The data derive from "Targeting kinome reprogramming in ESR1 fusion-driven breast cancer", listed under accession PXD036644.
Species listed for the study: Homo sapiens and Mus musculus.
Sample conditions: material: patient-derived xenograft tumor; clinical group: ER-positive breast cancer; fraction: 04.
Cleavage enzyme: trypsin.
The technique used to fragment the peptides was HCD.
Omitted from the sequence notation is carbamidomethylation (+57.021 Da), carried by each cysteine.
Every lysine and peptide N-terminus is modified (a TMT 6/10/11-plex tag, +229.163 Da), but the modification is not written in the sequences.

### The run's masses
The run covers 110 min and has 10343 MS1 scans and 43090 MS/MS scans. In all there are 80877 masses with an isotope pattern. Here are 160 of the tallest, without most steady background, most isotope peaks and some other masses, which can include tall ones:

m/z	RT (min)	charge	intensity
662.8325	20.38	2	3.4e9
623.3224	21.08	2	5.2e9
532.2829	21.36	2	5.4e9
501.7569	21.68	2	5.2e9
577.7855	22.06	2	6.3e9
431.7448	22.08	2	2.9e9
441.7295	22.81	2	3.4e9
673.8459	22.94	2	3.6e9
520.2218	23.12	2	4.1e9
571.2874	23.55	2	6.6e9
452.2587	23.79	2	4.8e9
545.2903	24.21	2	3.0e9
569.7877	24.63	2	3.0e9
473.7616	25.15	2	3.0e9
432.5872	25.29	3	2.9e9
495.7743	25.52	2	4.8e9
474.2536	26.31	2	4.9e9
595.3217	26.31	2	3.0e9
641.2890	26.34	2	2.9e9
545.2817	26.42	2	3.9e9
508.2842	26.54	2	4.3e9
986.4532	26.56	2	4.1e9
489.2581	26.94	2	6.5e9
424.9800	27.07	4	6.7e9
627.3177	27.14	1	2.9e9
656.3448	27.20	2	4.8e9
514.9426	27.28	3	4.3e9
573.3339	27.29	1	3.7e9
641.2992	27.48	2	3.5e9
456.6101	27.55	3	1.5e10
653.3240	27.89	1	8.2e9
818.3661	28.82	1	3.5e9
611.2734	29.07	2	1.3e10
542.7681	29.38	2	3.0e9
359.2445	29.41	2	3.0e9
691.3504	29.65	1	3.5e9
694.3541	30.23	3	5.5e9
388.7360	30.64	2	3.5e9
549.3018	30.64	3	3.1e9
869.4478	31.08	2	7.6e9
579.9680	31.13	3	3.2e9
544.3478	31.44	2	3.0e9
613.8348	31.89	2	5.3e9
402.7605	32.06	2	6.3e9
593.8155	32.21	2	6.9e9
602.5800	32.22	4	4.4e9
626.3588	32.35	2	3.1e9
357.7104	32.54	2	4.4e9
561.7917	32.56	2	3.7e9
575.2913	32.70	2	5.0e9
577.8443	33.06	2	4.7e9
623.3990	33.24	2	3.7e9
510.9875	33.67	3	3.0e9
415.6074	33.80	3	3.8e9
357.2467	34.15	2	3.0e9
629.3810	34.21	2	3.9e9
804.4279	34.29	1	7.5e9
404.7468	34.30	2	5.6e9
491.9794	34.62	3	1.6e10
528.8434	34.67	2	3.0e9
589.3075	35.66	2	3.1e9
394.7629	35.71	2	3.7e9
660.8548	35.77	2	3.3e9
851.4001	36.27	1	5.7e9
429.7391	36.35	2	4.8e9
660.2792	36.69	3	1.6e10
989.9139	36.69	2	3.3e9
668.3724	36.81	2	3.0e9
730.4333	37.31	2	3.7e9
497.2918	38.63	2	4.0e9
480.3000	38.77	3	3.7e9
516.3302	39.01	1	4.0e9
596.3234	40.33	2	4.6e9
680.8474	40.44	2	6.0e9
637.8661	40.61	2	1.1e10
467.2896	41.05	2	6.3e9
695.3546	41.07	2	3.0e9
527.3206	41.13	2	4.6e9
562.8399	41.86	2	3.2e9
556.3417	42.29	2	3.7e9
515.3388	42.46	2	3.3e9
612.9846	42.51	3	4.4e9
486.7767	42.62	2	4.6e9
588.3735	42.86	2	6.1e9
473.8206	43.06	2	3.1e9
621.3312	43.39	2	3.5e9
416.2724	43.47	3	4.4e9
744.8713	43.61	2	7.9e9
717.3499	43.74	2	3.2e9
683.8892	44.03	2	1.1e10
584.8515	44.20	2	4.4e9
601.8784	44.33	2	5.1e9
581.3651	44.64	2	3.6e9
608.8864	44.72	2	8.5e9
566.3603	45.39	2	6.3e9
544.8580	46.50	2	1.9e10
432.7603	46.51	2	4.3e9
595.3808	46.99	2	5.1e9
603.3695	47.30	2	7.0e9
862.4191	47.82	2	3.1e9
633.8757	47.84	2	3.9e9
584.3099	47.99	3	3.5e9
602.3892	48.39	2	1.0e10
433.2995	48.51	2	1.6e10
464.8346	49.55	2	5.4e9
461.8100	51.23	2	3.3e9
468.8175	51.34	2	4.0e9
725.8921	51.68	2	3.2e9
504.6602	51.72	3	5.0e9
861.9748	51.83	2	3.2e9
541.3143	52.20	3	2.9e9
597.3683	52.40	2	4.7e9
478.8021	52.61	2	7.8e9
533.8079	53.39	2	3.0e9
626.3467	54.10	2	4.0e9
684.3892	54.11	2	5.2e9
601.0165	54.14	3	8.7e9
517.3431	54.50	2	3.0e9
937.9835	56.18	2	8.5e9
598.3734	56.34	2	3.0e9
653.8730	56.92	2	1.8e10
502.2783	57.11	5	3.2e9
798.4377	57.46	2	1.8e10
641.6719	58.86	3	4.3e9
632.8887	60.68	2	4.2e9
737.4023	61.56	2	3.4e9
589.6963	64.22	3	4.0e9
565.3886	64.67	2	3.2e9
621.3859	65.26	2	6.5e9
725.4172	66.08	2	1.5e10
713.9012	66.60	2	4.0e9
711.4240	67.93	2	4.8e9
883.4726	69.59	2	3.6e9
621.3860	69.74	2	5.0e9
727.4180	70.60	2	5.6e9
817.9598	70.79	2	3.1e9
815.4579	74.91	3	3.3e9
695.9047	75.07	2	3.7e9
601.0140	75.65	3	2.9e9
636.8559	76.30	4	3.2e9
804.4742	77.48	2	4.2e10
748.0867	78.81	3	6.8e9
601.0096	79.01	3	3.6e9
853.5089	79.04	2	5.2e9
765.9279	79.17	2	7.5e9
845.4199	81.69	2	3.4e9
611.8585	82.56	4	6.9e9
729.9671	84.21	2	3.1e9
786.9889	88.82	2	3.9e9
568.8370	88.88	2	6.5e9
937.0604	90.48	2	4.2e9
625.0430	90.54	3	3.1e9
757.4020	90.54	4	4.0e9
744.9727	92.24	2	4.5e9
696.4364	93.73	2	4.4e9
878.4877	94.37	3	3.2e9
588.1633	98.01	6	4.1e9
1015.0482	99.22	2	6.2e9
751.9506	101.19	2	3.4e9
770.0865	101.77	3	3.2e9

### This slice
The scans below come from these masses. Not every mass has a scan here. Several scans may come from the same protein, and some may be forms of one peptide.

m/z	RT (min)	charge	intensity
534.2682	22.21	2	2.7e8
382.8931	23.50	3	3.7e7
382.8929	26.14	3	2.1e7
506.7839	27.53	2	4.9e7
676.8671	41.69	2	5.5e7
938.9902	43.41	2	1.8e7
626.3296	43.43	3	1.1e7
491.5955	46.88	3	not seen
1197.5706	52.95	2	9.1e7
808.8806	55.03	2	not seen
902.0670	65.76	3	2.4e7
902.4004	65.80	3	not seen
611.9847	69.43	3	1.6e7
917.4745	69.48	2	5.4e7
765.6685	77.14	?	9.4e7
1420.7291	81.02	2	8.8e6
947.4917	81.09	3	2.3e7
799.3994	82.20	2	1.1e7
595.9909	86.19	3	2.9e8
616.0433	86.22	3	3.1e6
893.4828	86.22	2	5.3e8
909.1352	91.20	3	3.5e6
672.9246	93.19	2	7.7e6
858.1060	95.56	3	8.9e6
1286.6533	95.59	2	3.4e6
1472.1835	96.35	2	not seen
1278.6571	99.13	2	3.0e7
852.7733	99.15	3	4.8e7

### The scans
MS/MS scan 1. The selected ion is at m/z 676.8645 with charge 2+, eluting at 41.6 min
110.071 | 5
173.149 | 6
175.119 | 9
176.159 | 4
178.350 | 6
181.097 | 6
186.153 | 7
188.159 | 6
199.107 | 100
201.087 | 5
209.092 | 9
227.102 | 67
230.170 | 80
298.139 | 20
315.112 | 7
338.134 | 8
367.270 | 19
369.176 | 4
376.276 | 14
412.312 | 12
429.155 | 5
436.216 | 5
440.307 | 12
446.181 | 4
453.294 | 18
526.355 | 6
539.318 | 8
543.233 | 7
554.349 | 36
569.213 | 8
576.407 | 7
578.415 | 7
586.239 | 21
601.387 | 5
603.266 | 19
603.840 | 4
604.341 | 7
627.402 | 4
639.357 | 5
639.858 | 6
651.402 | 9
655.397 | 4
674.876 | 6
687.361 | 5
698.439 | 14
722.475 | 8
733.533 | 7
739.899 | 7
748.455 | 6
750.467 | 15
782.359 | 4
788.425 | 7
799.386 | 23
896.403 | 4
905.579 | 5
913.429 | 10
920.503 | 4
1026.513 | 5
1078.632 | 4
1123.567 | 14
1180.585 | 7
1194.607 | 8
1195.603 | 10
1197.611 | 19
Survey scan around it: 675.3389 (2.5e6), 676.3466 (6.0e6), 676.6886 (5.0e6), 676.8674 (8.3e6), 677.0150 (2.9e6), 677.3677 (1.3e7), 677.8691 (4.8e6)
Labelled peaks:
* 175.119 = y1+
* 603.266 = y5+
* 799.386 = y7+
* 913.429 = y8+
* 1026.513 = y9+
* 440.307 = b2+
* 554.349 = b3+
* 651.402 = b4+
* 750.467 = b5+
* 586.239 = y5-NH3+
* 782.359 = y7-NH3+
* 896.403 = y8-NH3+
* 412.312 = a2+
* 526.355 = a3+
* 722.475 = a5+
* 315.112 = int(PGC)
* 429.155 = int(PGCN)
* 230.170 = whole tag
Candidate sequences:
#1 PLNPVPGCNR	almost certain

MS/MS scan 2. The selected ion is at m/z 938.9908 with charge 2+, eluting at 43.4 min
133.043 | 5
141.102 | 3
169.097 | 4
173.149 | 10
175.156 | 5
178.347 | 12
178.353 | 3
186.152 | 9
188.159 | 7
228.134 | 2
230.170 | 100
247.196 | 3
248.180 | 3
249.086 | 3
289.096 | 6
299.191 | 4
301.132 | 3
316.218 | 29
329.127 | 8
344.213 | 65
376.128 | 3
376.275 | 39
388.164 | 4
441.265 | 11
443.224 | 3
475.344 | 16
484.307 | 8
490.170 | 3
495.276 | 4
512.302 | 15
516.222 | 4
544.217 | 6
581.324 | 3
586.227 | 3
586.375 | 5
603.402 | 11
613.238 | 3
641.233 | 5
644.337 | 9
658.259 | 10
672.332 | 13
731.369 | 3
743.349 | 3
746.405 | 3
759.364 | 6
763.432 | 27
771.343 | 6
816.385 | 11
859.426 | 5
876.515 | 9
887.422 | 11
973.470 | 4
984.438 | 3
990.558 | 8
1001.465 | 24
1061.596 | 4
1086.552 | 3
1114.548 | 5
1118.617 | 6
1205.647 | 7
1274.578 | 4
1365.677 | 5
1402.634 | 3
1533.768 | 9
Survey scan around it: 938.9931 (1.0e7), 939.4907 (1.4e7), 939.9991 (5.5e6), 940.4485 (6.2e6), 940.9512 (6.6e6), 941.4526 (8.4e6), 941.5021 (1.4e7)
Labelled peaks:
* 376.275 = y1+
* 475.344 = y2+
* 603.402 = y3+
* 763.432 = y4+
* 876.515 = y5+
* 990.558 = y6+
* 1061.596 = y7+
* 1118.617 = y8+
* 1205.647 = y9+
* 1365.677 = y10+
* 1533.768 = y12+
* 344.213 = b1+
* 441.265 = b2+
* 512.302 = b3+
* 672.332 = b4+
* 759.364 = b5+
* 816.385 = b6+
* 887.422 = b7+
* 1001.465 = b8+
* 1114.548 = b9+
* 1274.578 = b10+
* 1402.634 = b11+
* 586.375 = y3-NH3+
* 746.405 = y4-NH3+
* 495.276 = b3-NH3+
* 984.438 = b8-NH3+
* 316.218 = a1+
* 484.307 = a3+
* 644.337 = a4+
* 731.369 = a5+
* 859.426 = a7+
* 973.470 = a8+
* 1086.552 = a9+
* 141.102 = int(PA-CO)
* 169.097 = int(PA)
* 228.134 = int(NI)
* 289.096 = int(CQ)
* 329.127 = int(PAC)
* 376.128 = int(ACSG)
* 388.164 = int(NIC)
* 516.222 = int(NICQ)
* 544.217 = int(PACSGA)
* 133.043 = C(cam) immonium
* 230.170 = whole tag
Candidate sequences:
#1 NPACSGANICQVK	almost certain

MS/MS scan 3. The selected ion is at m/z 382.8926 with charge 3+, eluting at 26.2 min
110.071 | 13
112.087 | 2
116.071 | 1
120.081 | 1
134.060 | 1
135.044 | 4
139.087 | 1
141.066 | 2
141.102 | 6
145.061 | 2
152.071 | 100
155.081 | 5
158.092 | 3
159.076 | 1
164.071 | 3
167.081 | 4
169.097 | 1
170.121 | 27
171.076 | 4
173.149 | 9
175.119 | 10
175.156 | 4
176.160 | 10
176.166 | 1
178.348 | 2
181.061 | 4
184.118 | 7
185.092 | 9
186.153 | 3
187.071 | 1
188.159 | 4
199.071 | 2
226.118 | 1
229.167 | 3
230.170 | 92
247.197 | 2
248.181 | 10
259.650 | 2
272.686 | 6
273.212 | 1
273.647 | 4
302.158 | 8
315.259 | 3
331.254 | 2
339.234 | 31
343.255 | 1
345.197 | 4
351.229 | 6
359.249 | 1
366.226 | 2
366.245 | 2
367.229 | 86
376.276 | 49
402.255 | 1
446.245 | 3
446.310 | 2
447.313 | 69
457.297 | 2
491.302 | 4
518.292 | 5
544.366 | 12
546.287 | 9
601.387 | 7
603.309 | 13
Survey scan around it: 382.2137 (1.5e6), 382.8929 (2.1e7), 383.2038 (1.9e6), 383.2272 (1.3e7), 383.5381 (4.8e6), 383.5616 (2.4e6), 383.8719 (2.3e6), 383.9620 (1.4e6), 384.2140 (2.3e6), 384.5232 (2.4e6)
Labelled peaks:
* 376.276 = y1+
* 447.313 = y2+
* 544.366 = y3+
* 272.686 = y3++
* 601.387 = y4+
* 546.287 = b3+
* 603.309 = b4+
* 359.249 = y1-NH3+
* 518.292 = a3+
* 226.118 = int(GPA)
* 230.170 = whole tag
Candidate sequences:
#1 QGMGPAK	highly likely

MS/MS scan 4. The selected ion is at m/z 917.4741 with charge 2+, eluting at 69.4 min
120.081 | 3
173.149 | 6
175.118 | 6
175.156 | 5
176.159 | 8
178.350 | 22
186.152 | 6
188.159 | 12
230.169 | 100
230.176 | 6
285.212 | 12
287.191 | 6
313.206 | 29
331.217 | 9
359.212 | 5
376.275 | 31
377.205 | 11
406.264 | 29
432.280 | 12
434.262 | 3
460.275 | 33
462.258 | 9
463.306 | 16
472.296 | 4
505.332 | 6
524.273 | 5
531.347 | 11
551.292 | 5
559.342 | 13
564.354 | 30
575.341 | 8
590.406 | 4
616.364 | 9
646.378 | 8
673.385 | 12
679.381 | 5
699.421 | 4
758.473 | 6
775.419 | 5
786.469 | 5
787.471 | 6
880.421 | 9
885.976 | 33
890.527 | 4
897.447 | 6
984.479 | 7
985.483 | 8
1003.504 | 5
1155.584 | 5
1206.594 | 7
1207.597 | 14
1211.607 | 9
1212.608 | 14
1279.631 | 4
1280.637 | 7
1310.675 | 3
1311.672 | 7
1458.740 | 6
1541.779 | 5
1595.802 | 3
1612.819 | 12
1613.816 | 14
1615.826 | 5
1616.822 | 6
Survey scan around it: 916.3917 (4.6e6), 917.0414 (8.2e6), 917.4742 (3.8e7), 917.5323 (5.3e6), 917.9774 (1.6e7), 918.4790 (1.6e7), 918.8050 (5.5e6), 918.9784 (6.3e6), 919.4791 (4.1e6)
Labelled peaks:
* 376.275 = y1+
* 463.306 = y2+
* 564.354 = y3+
* 679.381 = y4+
* 897.447 = y5+
* 984.479 = y6+
* 1211.607 = y9+
* 1310.675 = y10+
* 377.205 = b1+
* 524.273 = b2+
* 880.421 = y5-NH3+
* 460.275 = b2-CH4SO+
* 559.342 = b3-CH4SO+
* 616.364 = b4-CH4SO+
* 673.385 = b5-CH4SO+
* 786.469 = b6-CH4SO+
* 1206.594 = b9-CH4SO+
* 120.081 = F immonium
* 230.169 = whole tag
* 985.483 = y6+ 13C
Candidate sequences:
#1 M[Oxidation]FVGGLSW[Dioxidation]DTSK	highly likely

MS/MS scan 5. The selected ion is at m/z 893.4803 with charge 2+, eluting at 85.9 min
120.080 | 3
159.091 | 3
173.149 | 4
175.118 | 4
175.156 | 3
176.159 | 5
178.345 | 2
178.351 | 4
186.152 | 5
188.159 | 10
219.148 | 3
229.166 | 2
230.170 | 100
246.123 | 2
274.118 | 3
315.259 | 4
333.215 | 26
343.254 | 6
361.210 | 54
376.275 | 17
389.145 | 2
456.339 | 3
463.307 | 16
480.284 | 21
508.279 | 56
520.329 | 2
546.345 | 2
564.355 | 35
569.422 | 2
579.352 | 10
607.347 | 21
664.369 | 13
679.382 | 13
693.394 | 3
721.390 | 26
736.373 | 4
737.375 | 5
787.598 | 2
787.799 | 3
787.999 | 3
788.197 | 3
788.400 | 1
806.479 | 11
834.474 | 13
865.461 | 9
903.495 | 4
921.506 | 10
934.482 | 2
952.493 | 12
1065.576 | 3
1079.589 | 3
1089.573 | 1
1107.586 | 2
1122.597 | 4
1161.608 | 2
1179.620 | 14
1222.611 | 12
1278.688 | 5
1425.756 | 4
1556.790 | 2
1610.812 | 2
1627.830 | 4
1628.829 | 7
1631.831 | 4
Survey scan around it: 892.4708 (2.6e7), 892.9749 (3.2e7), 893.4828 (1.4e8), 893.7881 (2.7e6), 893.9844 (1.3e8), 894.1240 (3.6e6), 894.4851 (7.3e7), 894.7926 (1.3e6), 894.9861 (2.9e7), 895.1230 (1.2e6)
Relative to scan 4, the neutral mass is about 47.99 Da lighter. Shared peaks include that scan's y1+, y2+, y3+ and y4+.
Labelled peaks:
* 376.275 = y1+
* 463.307 = y2+
* 564.355 = y3+
* 679.382 = y4+
* 865.461 = y5+
* 952.493 = y6+
* 1065.576 = y7+
* 1122.597 = y8+
* 1179.620 = y9+
* 1278.688 = y10+
* 1425.756 = y11+
* 361.210 = b1+
* 508.279 = b2+
* 607.347 = b3+
* 664.369 = b4+
* 721.390 = b5+
* 834.474 = b6+
* 921.506 = b7+
* 1107.586 = b8+
* 1222.611 = b9+
* 546.345 = y3-H2O+
* 934.482 = y6-H2O+
* 1161.608 = y9-H2O+
* 903.495 = b7-H2O+
* 1089.573 = b8-H2O+
* 333.215 = a1+
* 480.284 = a2+
* 579.352 = a3+
* 693.394 = a5+
* 806.479 = a6+
* 1079.589 = a8+
* 246.123 = int(SW-CO)
* 274.118 = int(SW)
* 389.145 = int(SWD)
* 120.080 = F immonium
* 159.091 = W immonium
* 230.170 = whole tag
Candidate sequences:
#1 MFVGGLSWDTSK	almost certain

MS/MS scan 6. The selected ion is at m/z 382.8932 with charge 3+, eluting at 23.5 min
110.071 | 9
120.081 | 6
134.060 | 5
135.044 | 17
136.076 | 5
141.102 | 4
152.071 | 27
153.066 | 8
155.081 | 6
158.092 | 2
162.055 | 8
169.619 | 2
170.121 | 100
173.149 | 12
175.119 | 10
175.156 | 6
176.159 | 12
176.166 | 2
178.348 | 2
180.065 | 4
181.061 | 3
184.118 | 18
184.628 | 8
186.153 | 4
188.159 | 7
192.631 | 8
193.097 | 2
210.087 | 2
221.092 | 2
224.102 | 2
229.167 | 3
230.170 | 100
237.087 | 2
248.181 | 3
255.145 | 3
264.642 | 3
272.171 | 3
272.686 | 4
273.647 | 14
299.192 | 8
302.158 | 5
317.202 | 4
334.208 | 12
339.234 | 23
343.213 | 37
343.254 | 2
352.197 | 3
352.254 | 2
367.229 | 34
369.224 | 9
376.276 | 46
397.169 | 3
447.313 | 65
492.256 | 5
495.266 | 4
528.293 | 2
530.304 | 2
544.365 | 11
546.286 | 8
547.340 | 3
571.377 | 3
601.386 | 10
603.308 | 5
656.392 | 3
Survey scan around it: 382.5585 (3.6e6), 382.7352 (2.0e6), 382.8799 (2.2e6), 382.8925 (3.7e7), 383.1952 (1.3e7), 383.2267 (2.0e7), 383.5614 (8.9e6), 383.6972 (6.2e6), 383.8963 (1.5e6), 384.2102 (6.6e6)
The same precursor as scan 3, but 3 min earlier. Recurring here: scan 3's b3+, b4+, y1+, y2+, y3+, y3++ and y4+.
Labelled peaks:
* 376.276 = y1+
* 447.313 = y2+
* 544.365 = y3+
* 272.686 = y3++
* 601.386 = y4+
* 546.286 = b3+
* 603.308 = b4+
* 230.170 = whole tag
Candidate sequences:
#1 QGMGPAK	highly likely

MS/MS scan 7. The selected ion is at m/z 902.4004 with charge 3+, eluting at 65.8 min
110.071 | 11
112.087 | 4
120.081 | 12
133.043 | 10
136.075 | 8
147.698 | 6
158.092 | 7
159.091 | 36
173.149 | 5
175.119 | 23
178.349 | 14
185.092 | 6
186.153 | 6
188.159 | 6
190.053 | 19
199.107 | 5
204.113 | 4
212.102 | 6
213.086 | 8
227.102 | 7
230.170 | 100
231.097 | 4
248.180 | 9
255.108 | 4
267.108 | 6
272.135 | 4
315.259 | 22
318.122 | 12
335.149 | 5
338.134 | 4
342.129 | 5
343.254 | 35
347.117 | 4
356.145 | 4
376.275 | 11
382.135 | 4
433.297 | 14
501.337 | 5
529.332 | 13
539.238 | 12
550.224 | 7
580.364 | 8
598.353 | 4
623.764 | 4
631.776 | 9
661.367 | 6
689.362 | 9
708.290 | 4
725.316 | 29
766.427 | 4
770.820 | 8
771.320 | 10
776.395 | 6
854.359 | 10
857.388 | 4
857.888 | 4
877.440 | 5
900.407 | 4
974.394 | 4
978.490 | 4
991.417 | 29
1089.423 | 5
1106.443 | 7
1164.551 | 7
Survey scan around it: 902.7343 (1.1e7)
Labelled peaks:
* 175.119 = y1+
* 335.149 = y2+
* 539.238 = y4+
* 725.316 = y5+
* 854.359 = y6+
* 991.417 = y7+
* 1106.443 = y8+
* 631.776 = y9++
* 770.820 = y11++
* 343.254 = b1+
* 529.332 = b2+
* 689.362 = b3+
* 776.395 = b4+
* 877.440 = b5+
* 978.490 = b6+
* 1164.551 = b8+
* 857.388 = b12++
* 158.092 = y1-NH3+
* 318.122 = y2-NH3+
* 708.290 = y5-NH3+
* 974.394 = y7-NH3+
* 1089.423 = y8-NH3+
* 315.259 = a1+
* 501.337 = a2+
* 661.367 = a3+
* 267.108 = int(HE)
* 272.135 = int(DR)
* 347.117 = int(WC)
* 382.135 = int(DHE)
* 550.224 = int(DYDR)
* 110.071 = H immonium
* 112.087 = R-NH3 immonium
* 120.081 = F immonium
* 133.043 = C(cam) immonium
* 136.075 = Y immonium
* 159.091 = W immonium
* 230.170 = whole tag
* 771.320 = y11++ 13C
* 857.888 = b12++ 13C
Candidate sequences:
#1 LWCSTTADYDRDHEWGFCR with an M+1 precursor	almost certain

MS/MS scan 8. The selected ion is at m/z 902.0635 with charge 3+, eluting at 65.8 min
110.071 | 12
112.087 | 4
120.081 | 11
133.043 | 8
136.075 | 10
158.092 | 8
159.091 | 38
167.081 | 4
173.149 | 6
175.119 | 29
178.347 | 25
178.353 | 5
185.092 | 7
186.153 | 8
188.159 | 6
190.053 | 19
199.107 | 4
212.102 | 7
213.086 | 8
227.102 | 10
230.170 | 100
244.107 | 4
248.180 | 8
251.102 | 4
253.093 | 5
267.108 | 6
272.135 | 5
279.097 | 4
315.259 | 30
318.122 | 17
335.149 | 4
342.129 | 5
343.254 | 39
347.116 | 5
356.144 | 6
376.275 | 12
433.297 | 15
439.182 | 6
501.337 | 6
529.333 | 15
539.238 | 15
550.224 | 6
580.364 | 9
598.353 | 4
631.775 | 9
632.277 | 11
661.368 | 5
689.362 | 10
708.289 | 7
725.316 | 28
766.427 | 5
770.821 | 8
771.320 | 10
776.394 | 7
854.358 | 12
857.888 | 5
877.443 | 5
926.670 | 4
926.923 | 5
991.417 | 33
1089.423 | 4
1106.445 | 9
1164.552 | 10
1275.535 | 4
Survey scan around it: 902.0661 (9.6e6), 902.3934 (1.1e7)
Labelled peaks:
* 175.119 = y1+
* 335.149 = y2+
* 539.238 = y4+
* 725.316 = y5+
* 854.358 = y6+
* 991.417 = y7+
* 1106.445 = y8+
* 631.775 = y9++
* 770.821 = y11++
* 343.254 = b1+
* 529.333 = b2+
* 689.362 = b3+
* 776.394 = b4+
* 877.443 = b5+
* 1164.552 = b8+
* 158.092 = y1-NH3+
* 318.122 = y2-NH3+
* 708.289 = y5-NH3+
* 1089.423 = y8-NH3+
* 315.259 = a1+
* 501.337 = a2+
* 661.368 = a3+
* 244.107 = int(WG)
* 251.102 = int(DY-CO)
* 253.093 = int(DH)
* 267.108 = int(HE)
* 272.135 = int(DR)
* 279.097 = int(DY)
* 347.116 = int(WC)
* 550.224 = int(DYDR)
* 110.071 = H immonium
* 112.087 = R-NH3 immonium
* 120.081 = F immonium
* 133.043 = C(cam) immonium
* 136.075 = Y immonium
* 159.091 = W immonium
* 230.170 = whole tag
* 632.277 = y9++ 13C
* 771.320 = y11++ 13C
Candidate sequences:
#1 LWCSTTADYDRDHEWGFCR	almost certain

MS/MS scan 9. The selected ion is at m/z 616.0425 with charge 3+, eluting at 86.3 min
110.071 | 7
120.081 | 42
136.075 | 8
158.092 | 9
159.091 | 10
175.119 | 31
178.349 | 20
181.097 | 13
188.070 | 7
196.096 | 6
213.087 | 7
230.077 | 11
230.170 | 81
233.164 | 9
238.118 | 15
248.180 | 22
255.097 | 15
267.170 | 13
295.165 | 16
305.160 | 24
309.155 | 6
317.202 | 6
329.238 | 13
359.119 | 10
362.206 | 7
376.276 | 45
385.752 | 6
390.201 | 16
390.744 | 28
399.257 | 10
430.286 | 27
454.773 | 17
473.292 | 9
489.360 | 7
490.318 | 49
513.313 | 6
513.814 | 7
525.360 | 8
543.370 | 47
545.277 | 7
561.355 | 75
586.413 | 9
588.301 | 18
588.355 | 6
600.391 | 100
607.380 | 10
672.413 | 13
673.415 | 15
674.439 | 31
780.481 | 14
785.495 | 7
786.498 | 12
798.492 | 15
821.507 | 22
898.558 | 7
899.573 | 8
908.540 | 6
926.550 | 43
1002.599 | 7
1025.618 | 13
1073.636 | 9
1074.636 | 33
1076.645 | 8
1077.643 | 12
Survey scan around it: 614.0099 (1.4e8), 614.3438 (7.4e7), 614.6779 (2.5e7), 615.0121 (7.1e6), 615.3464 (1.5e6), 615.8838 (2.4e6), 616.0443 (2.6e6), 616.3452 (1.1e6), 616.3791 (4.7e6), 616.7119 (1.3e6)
Labelled peaks:
* 376.276 = y1+
* 490.318 = y2+
* 561.355 = y3+
* 674.439 = y4+
* 821.507 = y5+
* 329.238 = b1+
* 430.286 = b2+
* 543.370 = b3+
* 600.391 = b4+
* 798.492 = b6+
* 926.550 = b7+
* 1025.618 = b8+
* 473.292 = y2-NH3+
* 525.360 = b3-H2O+
* 780.481 = b6-H2O+
* 908.540 = b7-H2O+
* 898.558 = a7+
* 120.081 = F immonium
* 230.170 = whole tag
Candidate sequences:
#1 VTLGPTQVFLANK	almost certain

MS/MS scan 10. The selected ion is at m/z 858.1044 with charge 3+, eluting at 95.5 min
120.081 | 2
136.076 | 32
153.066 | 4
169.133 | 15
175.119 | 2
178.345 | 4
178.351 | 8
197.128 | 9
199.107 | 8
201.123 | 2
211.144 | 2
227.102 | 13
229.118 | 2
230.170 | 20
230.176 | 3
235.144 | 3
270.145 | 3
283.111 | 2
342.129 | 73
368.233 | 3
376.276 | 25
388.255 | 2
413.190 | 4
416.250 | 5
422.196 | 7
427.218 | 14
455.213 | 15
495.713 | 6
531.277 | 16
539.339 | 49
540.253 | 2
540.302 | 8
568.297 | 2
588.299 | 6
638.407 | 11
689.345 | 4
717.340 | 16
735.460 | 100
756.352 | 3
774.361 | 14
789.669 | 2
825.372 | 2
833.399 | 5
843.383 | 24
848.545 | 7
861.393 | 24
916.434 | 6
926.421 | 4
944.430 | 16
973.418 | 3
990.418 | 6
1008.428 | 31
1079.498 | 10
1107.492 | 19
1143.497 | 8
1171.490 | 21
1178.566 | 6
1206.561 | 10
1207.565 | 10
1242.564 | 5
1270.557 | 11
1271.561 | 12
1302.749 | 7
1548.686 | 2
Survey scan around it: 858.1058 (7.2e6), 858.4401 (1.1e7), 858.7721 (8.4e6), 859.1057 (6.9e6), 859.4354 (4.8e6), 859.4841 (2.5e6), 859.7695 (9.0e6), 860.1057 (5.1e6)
Labelled peaks:
* 376.276 = y1+
* 539.339 = y2+
* 638.407 = y3+
* 735.460 = y4+
* 368.233 = y4++
* 848.545 = y5+
* 1302.749 = y9+
* 416.250 = b1+
* 531.277 = b2+
* 588.299 = b3+
* 717.340 = b4+
* 774.361 = b5+
* 861.393 = b6+
* 1008.428 = b7+
* 1171.490 = b8+
* 1270.557 = b9+
* 756.352 = b5-H2O+
* 843.383 = b6-H2O+
* 944.430 = b7-CH4SO+
* 990.418 = b7-H2O+
* 1107.492 = b8-CH4SO+
* 1206.561 = b9-CH4SO+
* 388.255 = a1+
* 689.345 = a4+
* 833.399 = a6+
* 1143.497 = a8+
* 1242.564 = a9+
* 169.133 = int(VP-CO)
* 197.128 = int(VP)
* 199.107 = int(PE-CO)
* 201.123 = int(DL-CO)
* 211.144 = int(LP)
* 227.102 = int(PE)
* 229.118 = int(DL)
* 342.129 = int(PED)
* 455.213 = int(PEDL)
* 568.297 = int(PEDLL)
* 136.076 = Y immonium
* 230.170 = whole tag
* 1207.565 = b9-CH4SO+ 13C
* 1271.561 = b9+ 13C
Candidate sequences:
#1 WDGEGSM[Oxidation]YVPEDLLPVYK	almost certain

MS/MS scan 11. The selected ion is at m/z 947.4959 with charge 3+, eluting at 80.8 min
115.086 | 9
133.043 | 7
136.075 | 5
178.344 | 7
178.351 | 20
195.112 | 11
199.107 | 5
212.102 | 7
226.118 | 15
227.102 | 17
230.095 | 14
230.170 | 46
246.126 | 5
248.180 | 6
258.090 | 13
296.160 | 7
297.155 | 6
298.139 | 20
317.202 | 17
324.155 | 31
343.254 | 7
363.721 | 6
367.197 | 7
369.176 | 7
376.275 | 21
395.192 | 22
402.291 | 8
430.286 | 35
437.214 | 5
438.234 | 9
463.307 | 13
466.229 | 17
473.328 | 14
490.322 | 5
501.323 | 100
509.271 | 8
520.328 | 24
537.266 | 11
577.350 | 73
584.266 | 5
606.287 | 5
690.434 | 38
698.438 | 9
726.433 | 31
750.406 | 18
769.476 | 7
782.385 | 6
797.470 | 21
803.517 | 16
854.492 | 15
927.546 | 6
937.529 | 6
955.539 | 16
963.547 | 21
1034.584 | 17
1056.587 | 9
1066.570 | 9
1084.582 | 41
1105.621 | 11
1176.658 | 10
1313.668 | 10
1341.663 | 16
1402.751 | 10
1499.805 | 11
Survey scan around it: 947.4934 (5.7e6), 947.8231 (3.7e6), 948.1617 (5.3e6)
Labelled peaks:
* 376.275 = y1+
* 463.307 = y2+
* 520.328 = y3+
* 577.350 = y4+
* 690.434 = y5+
* 803.517 = y6+
* 963.547 = y7+
* 1034.584 = y8+
* 1105.621 = y9+
* 1176.658 = y10+
* 1402.751 = y12+
* 1499.805 = y13+
* 750.406 = y13++
* 317.202 = b1+
* 430.286 = b2+
* 501.323 = b3+
* 726.433 = b5+
* 797.470 = b6+
* 854.492 = b7+
* 955.539 = b8+
* 1084.582 = b9+
* 1341.663 = b11+
* 937.529 = b8-H2O+
* 1066.570 = b9-H2O+
* 402.291 = a2+
* 473.328 = a3+
* 698.438 = a5+
* 769.476 = a6+
* 927.546 = a8+
* 1056.587 = a9+
* 1313.668 = a11+
* 195.112 = int(PP)
* 199.107 = int(EP-CO)
* 226.118 = int(PQ)
* 227.102 = int(EP)
* 230.095 = int(PC-CO)
* 258.090 = int(PC)
* 297.155 = int(APQ)
* 298.139 = int(PEA)
* 324.155 = int(PPE)
* 369.176 = int(PEAA)
* 395.192 = int(PPEA)
* 466.229 = int(PPEAA)
* 537.266 = int(PPEAAA)
* 584.266 = int(PQAGTE)
* 133.043 = C(cam) immonium
* 230.170 = whole tag
Candidate sequences:
#1 SLAPQAGTEPCPPEAAACLLGGSK	almost certain

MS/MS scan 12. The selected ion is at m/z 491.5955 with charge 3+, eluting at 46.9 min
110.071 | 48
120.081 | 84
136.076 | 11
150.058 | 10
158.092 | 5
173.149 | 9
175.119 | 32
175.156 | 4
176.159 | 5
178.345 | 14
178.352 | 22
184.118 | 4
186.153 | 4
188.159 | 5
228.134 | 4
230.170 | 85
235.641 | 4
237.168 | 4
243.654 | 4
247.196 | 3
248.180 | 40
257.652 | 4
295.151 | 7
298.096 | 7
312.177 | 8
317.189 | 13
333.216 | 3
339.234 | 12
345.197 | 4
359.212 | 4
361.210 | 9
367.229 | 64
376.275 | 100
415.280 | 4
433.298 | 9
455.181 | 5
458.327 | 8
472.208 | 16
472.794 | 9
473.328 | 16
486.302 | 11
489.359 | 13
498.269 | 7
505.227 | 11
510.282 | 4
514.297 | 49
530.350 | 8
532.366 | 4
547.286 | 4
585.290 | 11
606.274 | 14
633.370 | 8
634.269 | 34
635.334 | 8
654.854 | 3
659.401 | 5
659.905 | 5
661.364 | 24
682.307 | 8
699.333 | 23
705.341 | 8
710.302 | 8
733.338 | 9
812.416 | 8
Labelled peaks:
* 175.119 = y1+
* 312.177 = y2+
* 472.208 = y3+
* 585.290 = y4+
* 699.333 = y5+
* 812.416 = y6+
* 367.229 = b1+
* 184.118 = b1++
* 514.297 = b2+
* 257.652 = b2++
* 661.364 = b3+
* 158.092 = y1-NH3+
* 295.151 = y2-NH3+
* 455.181 = y3-NH3+
* 682.307 = y5-NH3+
* 339.234 = a1+
* 486.302 = a2+
* 633.370 = a3+
* 228.134 = int(IN)
* 298.096 = int(CH)
* 110.071 = H immonium
* 120.081 = F immonium
* 230.170 = whole tag
Candidate sequences:
#1 HFFINICHR	almost certain

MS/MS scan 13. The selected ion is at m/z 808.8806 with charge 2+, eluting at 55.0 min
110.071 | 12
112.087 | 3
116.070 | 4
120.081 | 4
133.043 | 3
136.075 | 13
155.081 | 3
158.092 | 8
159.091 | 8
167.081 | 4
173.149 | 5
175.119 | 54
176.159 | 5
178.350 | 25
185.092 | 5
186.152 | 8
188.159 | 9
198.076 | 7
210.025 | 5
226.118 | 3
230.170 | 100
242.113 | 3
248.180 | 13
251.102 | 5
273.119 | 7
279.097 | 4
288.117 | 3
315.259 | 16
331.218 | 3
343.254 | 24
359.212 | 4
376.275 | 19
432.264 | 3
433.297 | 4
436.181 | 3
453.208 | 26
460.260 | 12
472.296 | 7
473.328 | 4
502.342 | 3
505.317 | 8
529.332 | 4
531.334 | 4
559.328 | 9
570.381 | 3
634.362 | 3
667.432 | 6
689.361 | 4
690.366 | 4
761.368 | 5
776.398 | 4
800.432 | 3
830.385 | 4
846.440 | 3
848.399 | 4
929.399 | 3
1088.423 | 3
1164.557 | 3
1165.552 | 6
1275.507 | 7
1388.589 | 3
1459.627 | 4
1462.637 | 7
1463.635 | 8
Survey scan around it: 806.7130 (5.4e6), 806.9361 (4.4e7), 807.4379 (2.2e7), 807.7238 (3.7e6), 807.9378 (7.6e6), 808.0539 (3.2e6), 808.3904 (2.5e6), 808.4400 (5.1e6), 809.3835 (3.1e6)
Compared with scan 8, the neutral mass is about 1087.42 Da lighter. Recurring here: that scan's b1+, b2+, b3+, b4+, b8+ and y1+.
Labelled peaks:
* 175.119 = y1+
* 453.208 = y3+
* 1088.423 = y9+
* 343.254 = b1+
* 529.332 = b2+
* 689.361 = b3+
* 776.398 = b4+
* 1164.557 = b8+
* 158.092 = y1-NH3+
* 273.119 = y2-NH3+
* 436.181 = y3-NH3+
* 315.259 = a1+
* 288.117 = int(TAD)
* 112.087 = R-NH3 immonium
* 133.043 = C(cam) immonium
* 136.075 = Y immonium
* 159.091 = W immonium
* 230.170 = whole tag
Candidate sequences:
#1 LWCSTTADYDR	almost certain

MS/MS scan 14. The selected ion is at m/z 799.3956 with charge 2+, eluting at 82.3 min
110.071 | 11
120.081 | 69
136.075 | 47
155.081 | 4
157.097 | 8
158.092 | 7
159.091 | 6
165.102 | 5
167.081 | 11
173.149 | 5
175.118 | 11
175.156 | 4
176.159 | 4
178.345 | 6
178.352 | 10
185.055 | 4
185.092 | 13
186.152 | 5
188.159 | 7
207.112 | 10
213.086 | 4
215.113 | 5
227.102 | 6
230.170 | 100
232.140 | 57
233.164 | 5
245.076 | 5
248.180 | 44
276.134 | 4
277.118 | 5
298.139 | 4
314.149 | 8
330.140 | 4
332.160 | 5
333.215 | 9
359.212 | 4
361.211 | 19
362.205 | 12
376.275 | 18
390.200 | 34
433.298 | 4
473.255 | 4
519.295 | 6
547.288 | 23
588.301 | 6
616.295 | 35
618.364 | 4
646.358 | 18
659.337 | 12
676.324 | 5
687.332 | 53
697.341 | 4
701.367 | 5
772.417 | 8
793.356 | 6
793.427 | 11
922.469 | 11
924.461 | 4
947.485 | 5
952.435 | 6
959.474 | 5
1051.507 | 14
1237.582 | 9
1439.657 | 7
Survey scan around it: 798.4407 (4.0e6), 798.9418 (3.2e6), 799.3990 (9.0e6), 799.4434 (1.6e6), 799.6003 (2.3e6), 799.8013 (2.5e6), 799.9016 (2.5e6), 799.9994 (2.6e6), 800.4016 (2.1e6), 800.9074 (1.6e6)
Labelled peaks:
* 175.118 = y1+
* 232.140 = y2+
* 676.324 = y6+
* 952.435 = y8+
* 1237.582 = y10+
* 361.211 = b1+
* 547.288 = b2+
* 646.358 = b3+
* 793.427 = b4+
* 922.469 = b5+
* 1051.507 = b6+
* 158.092 = y1-NH3+
* 215.113 = y2-NH3+
* 330.140 = y3-NH3+
* 333.215 = a1+
* 519.295 = a2+
* 618.364 = a3+
* 120.081 = F immonium
* 159.091 = W immonium
* 230.170 = whole tag
Candidate sequences:
#1 MWVFEETVN[Deamidated]GR	almost certain

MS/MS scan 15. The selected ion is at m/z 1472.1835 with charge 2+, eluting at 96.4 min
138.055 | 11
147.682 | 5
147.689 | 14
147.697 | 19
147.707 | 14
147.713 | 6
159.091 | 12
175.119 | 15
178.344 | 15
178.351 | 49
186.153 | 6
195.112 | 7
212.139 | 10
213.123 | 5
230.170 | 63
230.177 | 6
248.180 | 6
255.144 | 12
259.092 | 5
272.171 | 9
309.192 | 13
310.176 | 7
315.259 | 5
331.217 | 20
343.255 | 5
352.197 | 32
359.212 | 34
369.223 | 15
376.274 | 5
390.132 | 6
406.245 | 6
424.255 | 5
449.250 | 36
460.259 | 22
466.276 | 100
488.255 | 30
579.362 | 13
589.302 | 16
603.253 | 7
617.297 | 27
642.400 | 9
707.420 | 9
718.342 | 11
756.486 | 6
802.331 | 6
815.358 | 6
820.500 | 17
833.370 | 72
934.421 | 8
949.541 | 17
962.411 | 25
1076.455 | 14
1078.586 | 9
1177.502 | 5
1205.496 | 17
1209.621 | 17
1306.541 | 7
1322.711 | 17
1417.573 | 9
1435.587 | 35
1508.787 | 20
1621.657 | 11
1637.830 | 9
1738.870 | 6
Labelled peaks:
* 175.119 = y1+
* 272.171 = y2+
* 369.223 = y3+
* 466.276 = y4+
* 579.362 = y5+
* 707.420 = y6+
* 820.500 = y7+
* 949.541 = y8+
* 1078.586 = y9+
* 1209.621 = y10+
* 1322.711 = y11+
* 1508.787 = y12+
* 1637.830 = y13+
* 1738.870 = y14+
* 359.212 = b1+
* 488.255 = b2+
* 617.297 = b3+
* 718.342 = b4+
* 833.370 = b5+
* 962.411 = b6+
* 1076.455 = b7+
* 1205.496 = b8+
* 1306.541 = b9+
* 1435.587 = b10+
* 1621.657 = b11+
* 255.144 = y2-NH3+
* 352.197 = y3-NH3+
* 449.250 = y4-NH3+
* 815.358 = b5-H2O+
* 1417.573 = b10-H2O+
* 331.217 = a1+
* 460.259 = a2+
* 589.302 = a3+
* 934.421 = a6+
* 1177.502 = a8+
* 195.112 = int(PP)
* 259.092 = int(EE)
* 390.132 = int(MEE)
* 159.091 = W immonium
* 230.170 = whole tag
Candidate sequences:
#1 EEETDENETEWLMEEIQLPPPR	almost certain

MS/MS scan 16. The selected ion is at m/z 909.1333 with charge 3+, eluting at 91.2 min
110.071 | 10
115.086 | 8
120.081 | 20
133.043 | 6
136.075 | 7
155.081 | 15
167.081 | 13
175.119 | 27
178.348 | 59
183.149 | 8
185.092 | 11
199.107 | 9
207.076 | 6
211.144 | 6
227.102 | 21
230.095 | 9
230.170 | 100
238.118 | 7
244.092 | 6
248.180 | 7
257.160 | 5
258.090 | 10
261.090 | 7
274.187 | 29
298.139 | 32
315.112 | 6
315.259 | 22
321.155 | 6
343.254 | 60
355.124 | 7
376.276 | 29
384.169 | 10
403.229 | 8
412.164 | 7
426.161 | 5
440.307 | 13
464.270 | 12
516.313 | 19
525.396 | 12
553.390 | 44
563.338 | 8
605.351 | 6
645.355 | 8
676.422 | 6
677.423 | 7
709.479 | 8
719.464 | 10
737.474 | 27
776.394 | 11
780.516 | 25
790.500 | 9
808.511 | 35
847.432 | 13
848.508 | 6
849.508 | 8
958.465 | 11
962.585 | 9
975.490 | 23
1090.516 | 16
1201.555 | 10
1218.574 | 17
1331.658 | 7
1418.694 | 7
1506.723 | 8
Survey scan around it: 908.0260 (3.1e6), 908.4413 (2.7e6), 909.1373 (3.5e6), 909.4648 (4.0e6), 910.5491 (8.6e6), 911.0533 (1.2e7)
Labelled peaks: nothing assigned
Candidate sequences: no peptide assigned

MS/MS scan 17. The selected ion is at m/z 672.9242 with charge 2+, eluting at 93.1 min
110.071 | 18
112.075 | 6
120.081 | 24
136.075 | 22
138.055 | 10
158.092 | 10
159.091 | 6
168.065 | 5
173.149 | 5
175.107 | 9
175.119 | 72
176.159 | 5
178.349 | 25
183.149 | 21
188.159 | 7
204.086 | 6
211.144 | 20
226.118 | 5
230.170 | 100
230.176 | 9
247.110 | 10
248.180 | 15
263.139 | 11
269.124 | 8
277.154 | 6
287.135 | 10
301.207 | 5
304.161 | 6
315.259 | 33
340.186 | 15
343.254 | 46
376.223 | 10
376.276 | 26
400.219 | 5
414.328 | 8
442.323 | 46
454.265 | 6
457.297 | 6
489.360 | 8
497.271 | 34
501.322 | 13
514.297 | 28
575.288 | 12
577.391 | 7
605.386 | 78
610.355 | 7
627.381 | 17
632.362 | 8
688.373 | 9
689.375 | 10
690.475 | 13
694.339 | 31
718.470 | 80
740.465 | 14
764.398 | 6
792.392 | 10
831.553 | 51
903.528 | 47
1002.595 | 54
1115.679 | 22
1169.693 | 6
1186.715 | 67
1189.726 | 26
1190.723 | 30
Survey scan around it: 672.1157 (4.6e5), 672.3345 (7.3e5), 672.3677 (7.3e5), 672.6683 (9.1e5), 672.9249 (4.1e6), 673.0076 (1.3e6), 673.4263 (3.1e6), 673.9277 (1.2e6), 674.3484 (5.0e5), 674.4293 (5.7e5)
Labelled peaks:
* 175.119 = y1+
* 304.161 = y2+
* 514.297 = y4+
* 627.381 = y5+
* 740.465 = y6+
* 903.528 = y7+
* 1002.595 = y8+
* 343.254 = b1+
* 442.323 = b2+
* 605.386 = b3+
* 718.470 = b4+
* 831.553 = b5+
* 158.092 = y1-NH3+
* 287.135 = y2-NH3+
* 400.219 = y3-NH3+
* 497.271 = y4-NH3+
* 610.355 = y5-NH3+
* 315.259 = a1+
* 414.328 = a2+
* 577.391 = a3+
* 690.475 = a4+
* 183.149 = int(LP-CO)
* 211.144 = int(LP)
* 263.139 = int(VY)
* 277.154 = int(YI)
* 340.186 = int(PLE)
* 376.223 = int(VYI)
* 136.075 = Y immonium
* 230.170 = whole tag
Candidate sequences:
#1 LVYILPLER	almost certain

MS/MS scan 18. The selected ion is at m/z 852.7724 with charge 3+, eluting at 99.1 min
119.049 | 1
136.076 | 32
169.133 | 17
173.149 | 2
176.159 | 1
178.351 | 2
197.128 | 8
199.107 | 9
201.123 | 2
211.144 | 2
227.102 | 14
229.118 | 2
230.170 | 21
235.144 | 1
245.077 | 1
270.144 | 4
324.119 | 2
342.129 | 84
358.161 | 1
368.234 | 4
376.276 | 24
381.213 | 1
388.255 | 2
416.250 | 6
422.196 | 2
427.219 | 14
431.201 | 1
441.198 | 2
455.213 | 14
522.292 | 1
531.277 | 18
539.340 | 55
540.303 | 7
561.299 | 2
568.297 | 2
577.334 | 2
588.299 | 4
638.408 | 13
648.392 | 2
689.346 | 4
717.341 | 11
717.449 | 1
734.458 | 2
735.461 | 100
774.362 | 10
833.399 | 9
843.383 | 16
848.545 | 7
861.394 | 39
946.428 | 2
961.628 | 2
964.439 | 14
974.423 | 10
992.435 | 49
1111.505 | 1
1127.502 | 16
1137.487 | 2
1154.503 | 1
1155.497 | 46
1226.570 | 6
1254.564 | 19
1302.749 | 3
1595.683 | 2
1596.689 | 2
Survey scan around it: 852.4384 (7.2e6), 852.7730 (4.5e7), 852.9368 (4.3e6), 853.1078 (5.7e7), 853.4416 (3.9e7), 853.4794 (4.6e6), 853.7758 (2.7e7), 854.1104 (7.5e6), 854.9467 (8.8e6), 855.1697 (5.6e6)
Against scan 10, this peptide measures about 16.00 Da lighter. Recurring here: scan 10's b6+, y1+, y2+, y3+, y4+, y4++, y5+ and y9+. Moved by the same mass: that scan's b7+ to 992.435, b8+ to 1155.497, b9+ to 1254.564.
Labelled peaks:
* 376.276 = y1+
* 539.340 = y2+
* 638.408 = y3+
* 735.461 = y4+
* 368.234 = y4++
* 848.545 = y5+
* 961.628 = y6+
* 1302.749 = y9+
* 416.250 = b1+
* 531.277 = b2+
* 588.299 = b3+
* 717.341 = b4+
* 774.362 = b5+
* 861.394 = b6+
* 992.435 = b7+
* 1155.497 = b8+
* 1254.564 = b9+
* 1595.683 = b12+
* 717.449 = y4-H2O+
* 843.383 = b6-H2O+
* 974.423 = b7-H2O+
* 1137.487 = b8-H2O+
* 388.255 = a1+
* 689.346 = a4+
* 833.399 = a6+
* 964.439 = a7+
* 1127.502 = a8+
* 1226.570 = a9+
* 169.133 = int(VP-CO)
* 197.128 = int(VP)
* 199.107 = int(PE-CO)
* 201.123 = int(DL-CO)
* 211.144 = int(LP)
* 227.102 = int(PE)
* 229.118 = int(DL)
* 245.077 = int(ED)
* 324.119 = int(PED-H2O)
* 342.129 = int(PED)
* 358.161 = int(EDL)
* 441.198 = int(VPED)
* 455.213 = int(PEDL)
* 568.297 = int(PEDLL)
* 136.076 = Y immonium
* 230.170 = whole tag
* 1596.689 = b12+ 13C
Candidate sequences:
#1 WDGEGSMYVPEDLLPVYK	almost certain

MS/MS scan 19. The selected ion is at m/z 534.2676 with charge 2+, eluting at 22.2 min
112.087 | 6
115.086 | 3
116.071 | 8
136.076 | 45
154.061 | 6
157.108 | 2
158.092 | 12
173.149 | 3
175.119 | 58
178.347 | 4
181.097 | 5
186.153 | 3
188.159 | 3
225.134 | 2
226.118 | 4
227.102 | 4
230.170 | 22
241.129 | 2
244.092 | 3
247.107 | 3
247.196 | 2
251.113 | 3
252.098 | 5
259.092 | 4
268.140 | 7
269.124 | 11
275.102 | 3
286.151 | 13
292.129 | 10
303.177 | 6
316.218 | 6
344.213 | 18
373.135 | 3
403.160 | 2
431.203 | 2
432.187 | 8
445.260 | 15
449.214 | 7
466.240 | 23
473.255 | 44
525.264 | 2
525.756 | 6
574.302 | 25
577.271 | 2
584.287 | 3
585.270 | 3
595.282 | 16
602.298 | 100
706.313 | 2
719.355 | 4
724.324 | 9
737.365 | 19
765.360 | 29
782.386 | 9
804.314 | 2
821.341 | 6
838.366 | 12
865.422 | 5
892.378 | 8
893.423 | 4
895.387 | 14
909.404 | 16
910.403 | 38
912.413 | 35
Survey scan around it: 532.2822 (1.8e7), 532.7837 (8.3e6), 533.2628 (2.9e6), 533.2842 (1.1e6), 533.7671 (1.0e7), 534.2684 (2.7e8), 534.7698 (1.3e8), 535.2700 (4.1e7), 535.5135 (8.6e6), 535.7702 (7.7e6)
Labelled peaks:
* 175.119 = y1+
* 303.177 = y3+
* 466.240 = y4+
* 595.282 = y5+
* 724.324 = y6+
* 344.213 = b1+
* 473.255 = b2+
* 602.298 = b3+
* 765.360 = b4+
* 893.423 = b6+
* 157.108 = y1-H2O+
* 158.092 = y1-NH3+
* 286.151 = y3-NH3+
* 449.214 = y4-NH3+
* 577.271 = y5-H2O+
* 706.313 = y6-H2O+
* 584.287 = b3-H2O+
* 585.270 = b3-NH3+
* 316.218 = a1+
* 445.260 = a2+
* 574.302 = a3+
* 737.365 = a4+
* 865.422 = a6+
* 525.264 = precursor-H2O++
* 525.756 = precursor-NH3++
* 259.092 = int(EE)
* 292.129 = int(YGA)
* 112.087 = R-NH3 immonium
* 136.076 = Y immonium
* 230.170 = whole tag
Candidate sequences:
#1 NEEYGAR	almost certain

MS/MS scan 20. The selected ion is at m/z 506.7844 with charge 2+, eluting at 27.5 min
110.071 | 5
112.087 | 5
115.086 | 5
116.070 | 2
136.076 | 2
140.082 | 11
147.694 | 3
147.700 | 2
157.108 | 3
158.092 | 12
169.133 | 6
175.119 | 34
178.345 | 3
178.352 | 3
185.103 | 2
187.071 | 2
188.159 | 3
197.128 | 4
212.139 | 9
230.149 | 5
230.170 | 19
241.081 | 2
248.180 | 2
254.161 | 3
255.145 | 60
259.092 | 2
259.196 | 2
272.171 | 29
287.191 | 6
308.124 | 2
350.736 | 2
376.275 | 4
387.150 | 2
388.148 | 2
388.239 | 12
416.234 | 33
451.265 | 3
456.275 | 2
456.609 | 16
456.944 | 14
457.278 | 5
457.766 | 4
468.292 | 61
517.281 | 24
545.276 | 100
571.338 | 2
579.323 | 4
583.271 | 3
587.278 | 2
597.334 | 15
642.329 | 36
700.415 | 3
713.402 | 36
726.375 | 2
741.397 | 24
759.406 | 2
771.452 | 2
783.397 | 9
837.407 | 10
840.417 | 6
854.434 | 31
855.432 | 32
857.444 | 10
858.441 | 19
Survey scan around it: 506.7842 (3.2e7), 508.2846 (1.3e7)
Labelled peaks:
* 175.119 = y1+
* 272.171 = y2+
* 468.292 = y4+
* 597.334 = y5+
* 726.375 = y6+
* 287.191 = b1+
* 416.234 = b2+
* 545.276 = b3+
* 642.329 = b4+
* 741.397 = b5+
* 157.108 = y1-H2O+
* 158.092 = y1-NH3+
* 254.161 = y2-H2O+
* 255.145 = y2-NH3+
* 451.265 = y4-NH3+
* 579.323 = y5-H2O+
* 259.196 = a1+
* 388.239 = a2+
* 517.281 = a3+
* 713.402 = a5+
* 169.133 = int(PV-CO)
* 197.128 = int(PV)
* 241.081 = int(EE-H2O)
* 259.092 = int(EE)
* 112.087 = R-NH3 immonium
* 230.170 = whole tag
Candidate sequences:
#1 GEEPVPR	almost certain

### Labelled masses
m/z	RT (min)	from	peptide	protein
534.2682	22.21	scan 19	NEEYGAR	MGA
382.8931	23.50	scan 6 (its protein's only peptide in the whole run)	QGMGPAK	DNAH10 (rests on one peptide)
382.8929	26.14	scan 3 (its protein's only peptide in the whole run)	QGMGPAK	DNAH10 (rests on one peptide)
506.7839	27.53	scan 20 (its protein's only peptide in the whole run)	GEEPVPR	LURAP1L (rests on one peptide)
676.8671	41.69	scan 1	PLNPVPGCNR	IGF2R
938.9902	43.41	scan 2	NPACSGANICQVK	IGF2R
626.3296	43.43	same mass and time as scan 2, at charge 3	NPACSGANICQVK	IGF2R
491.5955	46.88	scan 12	HFFINICHR	IGF2R
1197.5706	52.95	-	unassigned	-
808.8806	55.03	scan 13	LWCSTTADYDR	IGF2R
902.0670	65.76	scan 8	LWCSTTADYDRDHEWGFCR	IGF2R
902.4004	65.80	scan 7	LWCSTTADYDRDHEWGFCR with an M+1 precursor	IGF2R
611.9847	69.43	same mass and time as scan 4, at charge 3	M[Oxidation]FVGGLSW[Dioxidation]DTSK	HNRNPAB
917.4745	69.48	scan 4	M[Oxidation]FVGGLSW[Dioxidation]DTSK	HNRNPAB
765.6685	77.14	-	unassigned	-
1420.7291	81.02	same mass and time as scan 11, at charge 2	SLAPQAGTEPCPPEAAACLLGGSK	IGF2R
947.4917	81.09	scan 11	SLAPQAGTEPCPPEAAACLLGGSK	IGF2R
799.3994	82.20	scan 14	MWVFEETVN[Deamidated]GR	Gpd1l
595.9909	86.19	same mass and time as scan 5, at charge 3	MFVGGLSWDTSK	HNRNPAB
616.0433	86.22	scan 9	VTLGPTQVFLANK	MGA
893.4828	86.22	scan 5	MFVGGLSWDTSK	HNRNPAB
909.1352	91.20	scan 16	unassigned	-
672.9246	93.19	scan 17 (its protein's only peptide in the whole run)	LVYILPLER	Abca6 (or a close relative) (rests on one peptide)
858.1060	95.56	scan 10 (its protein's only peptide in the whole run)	WDGEGSM[Oxidation]YVPEDLLPVYK	PDXK (rests on one peptide)
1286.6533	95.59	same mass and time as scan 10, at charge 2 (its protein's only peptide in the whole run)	WDGEGSM[Oxidation]YVPEDLLPVYK	PDXK (rests on one peptide)
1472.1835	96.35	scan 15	EEETDENETEWLMEEIQLPPPR	IGF2R
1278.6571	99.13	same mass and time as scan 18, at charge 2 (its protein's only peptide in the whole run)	WDGEGSMYVPEDLLPVYK	PDXK (rests on one peptide)
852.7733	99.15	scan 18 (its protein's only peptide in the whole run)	WDGEGSMYVPEDLLPVYK	PDXK (rests on one peptide)

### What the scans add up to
- Scans 1, 2, 7, 8, 11, 12, 13 and 15: 7 peptides of Cation-independent mannose-6-phosphate receptor (IGF2R, P11717, Homo sapiens). These scans cover residues 513-521, 816-825, 1410-1433, 1925-1943, 2185-2197 and 2359-2380 of its 2491 residues.
- Scans 9 and 19: 2 peptides of MAX gene-associated protein (MGA, Q8IWI9, Homo sapiens). These scans cover residues 2066-2072 and 2711-2723 of its 3065 residues.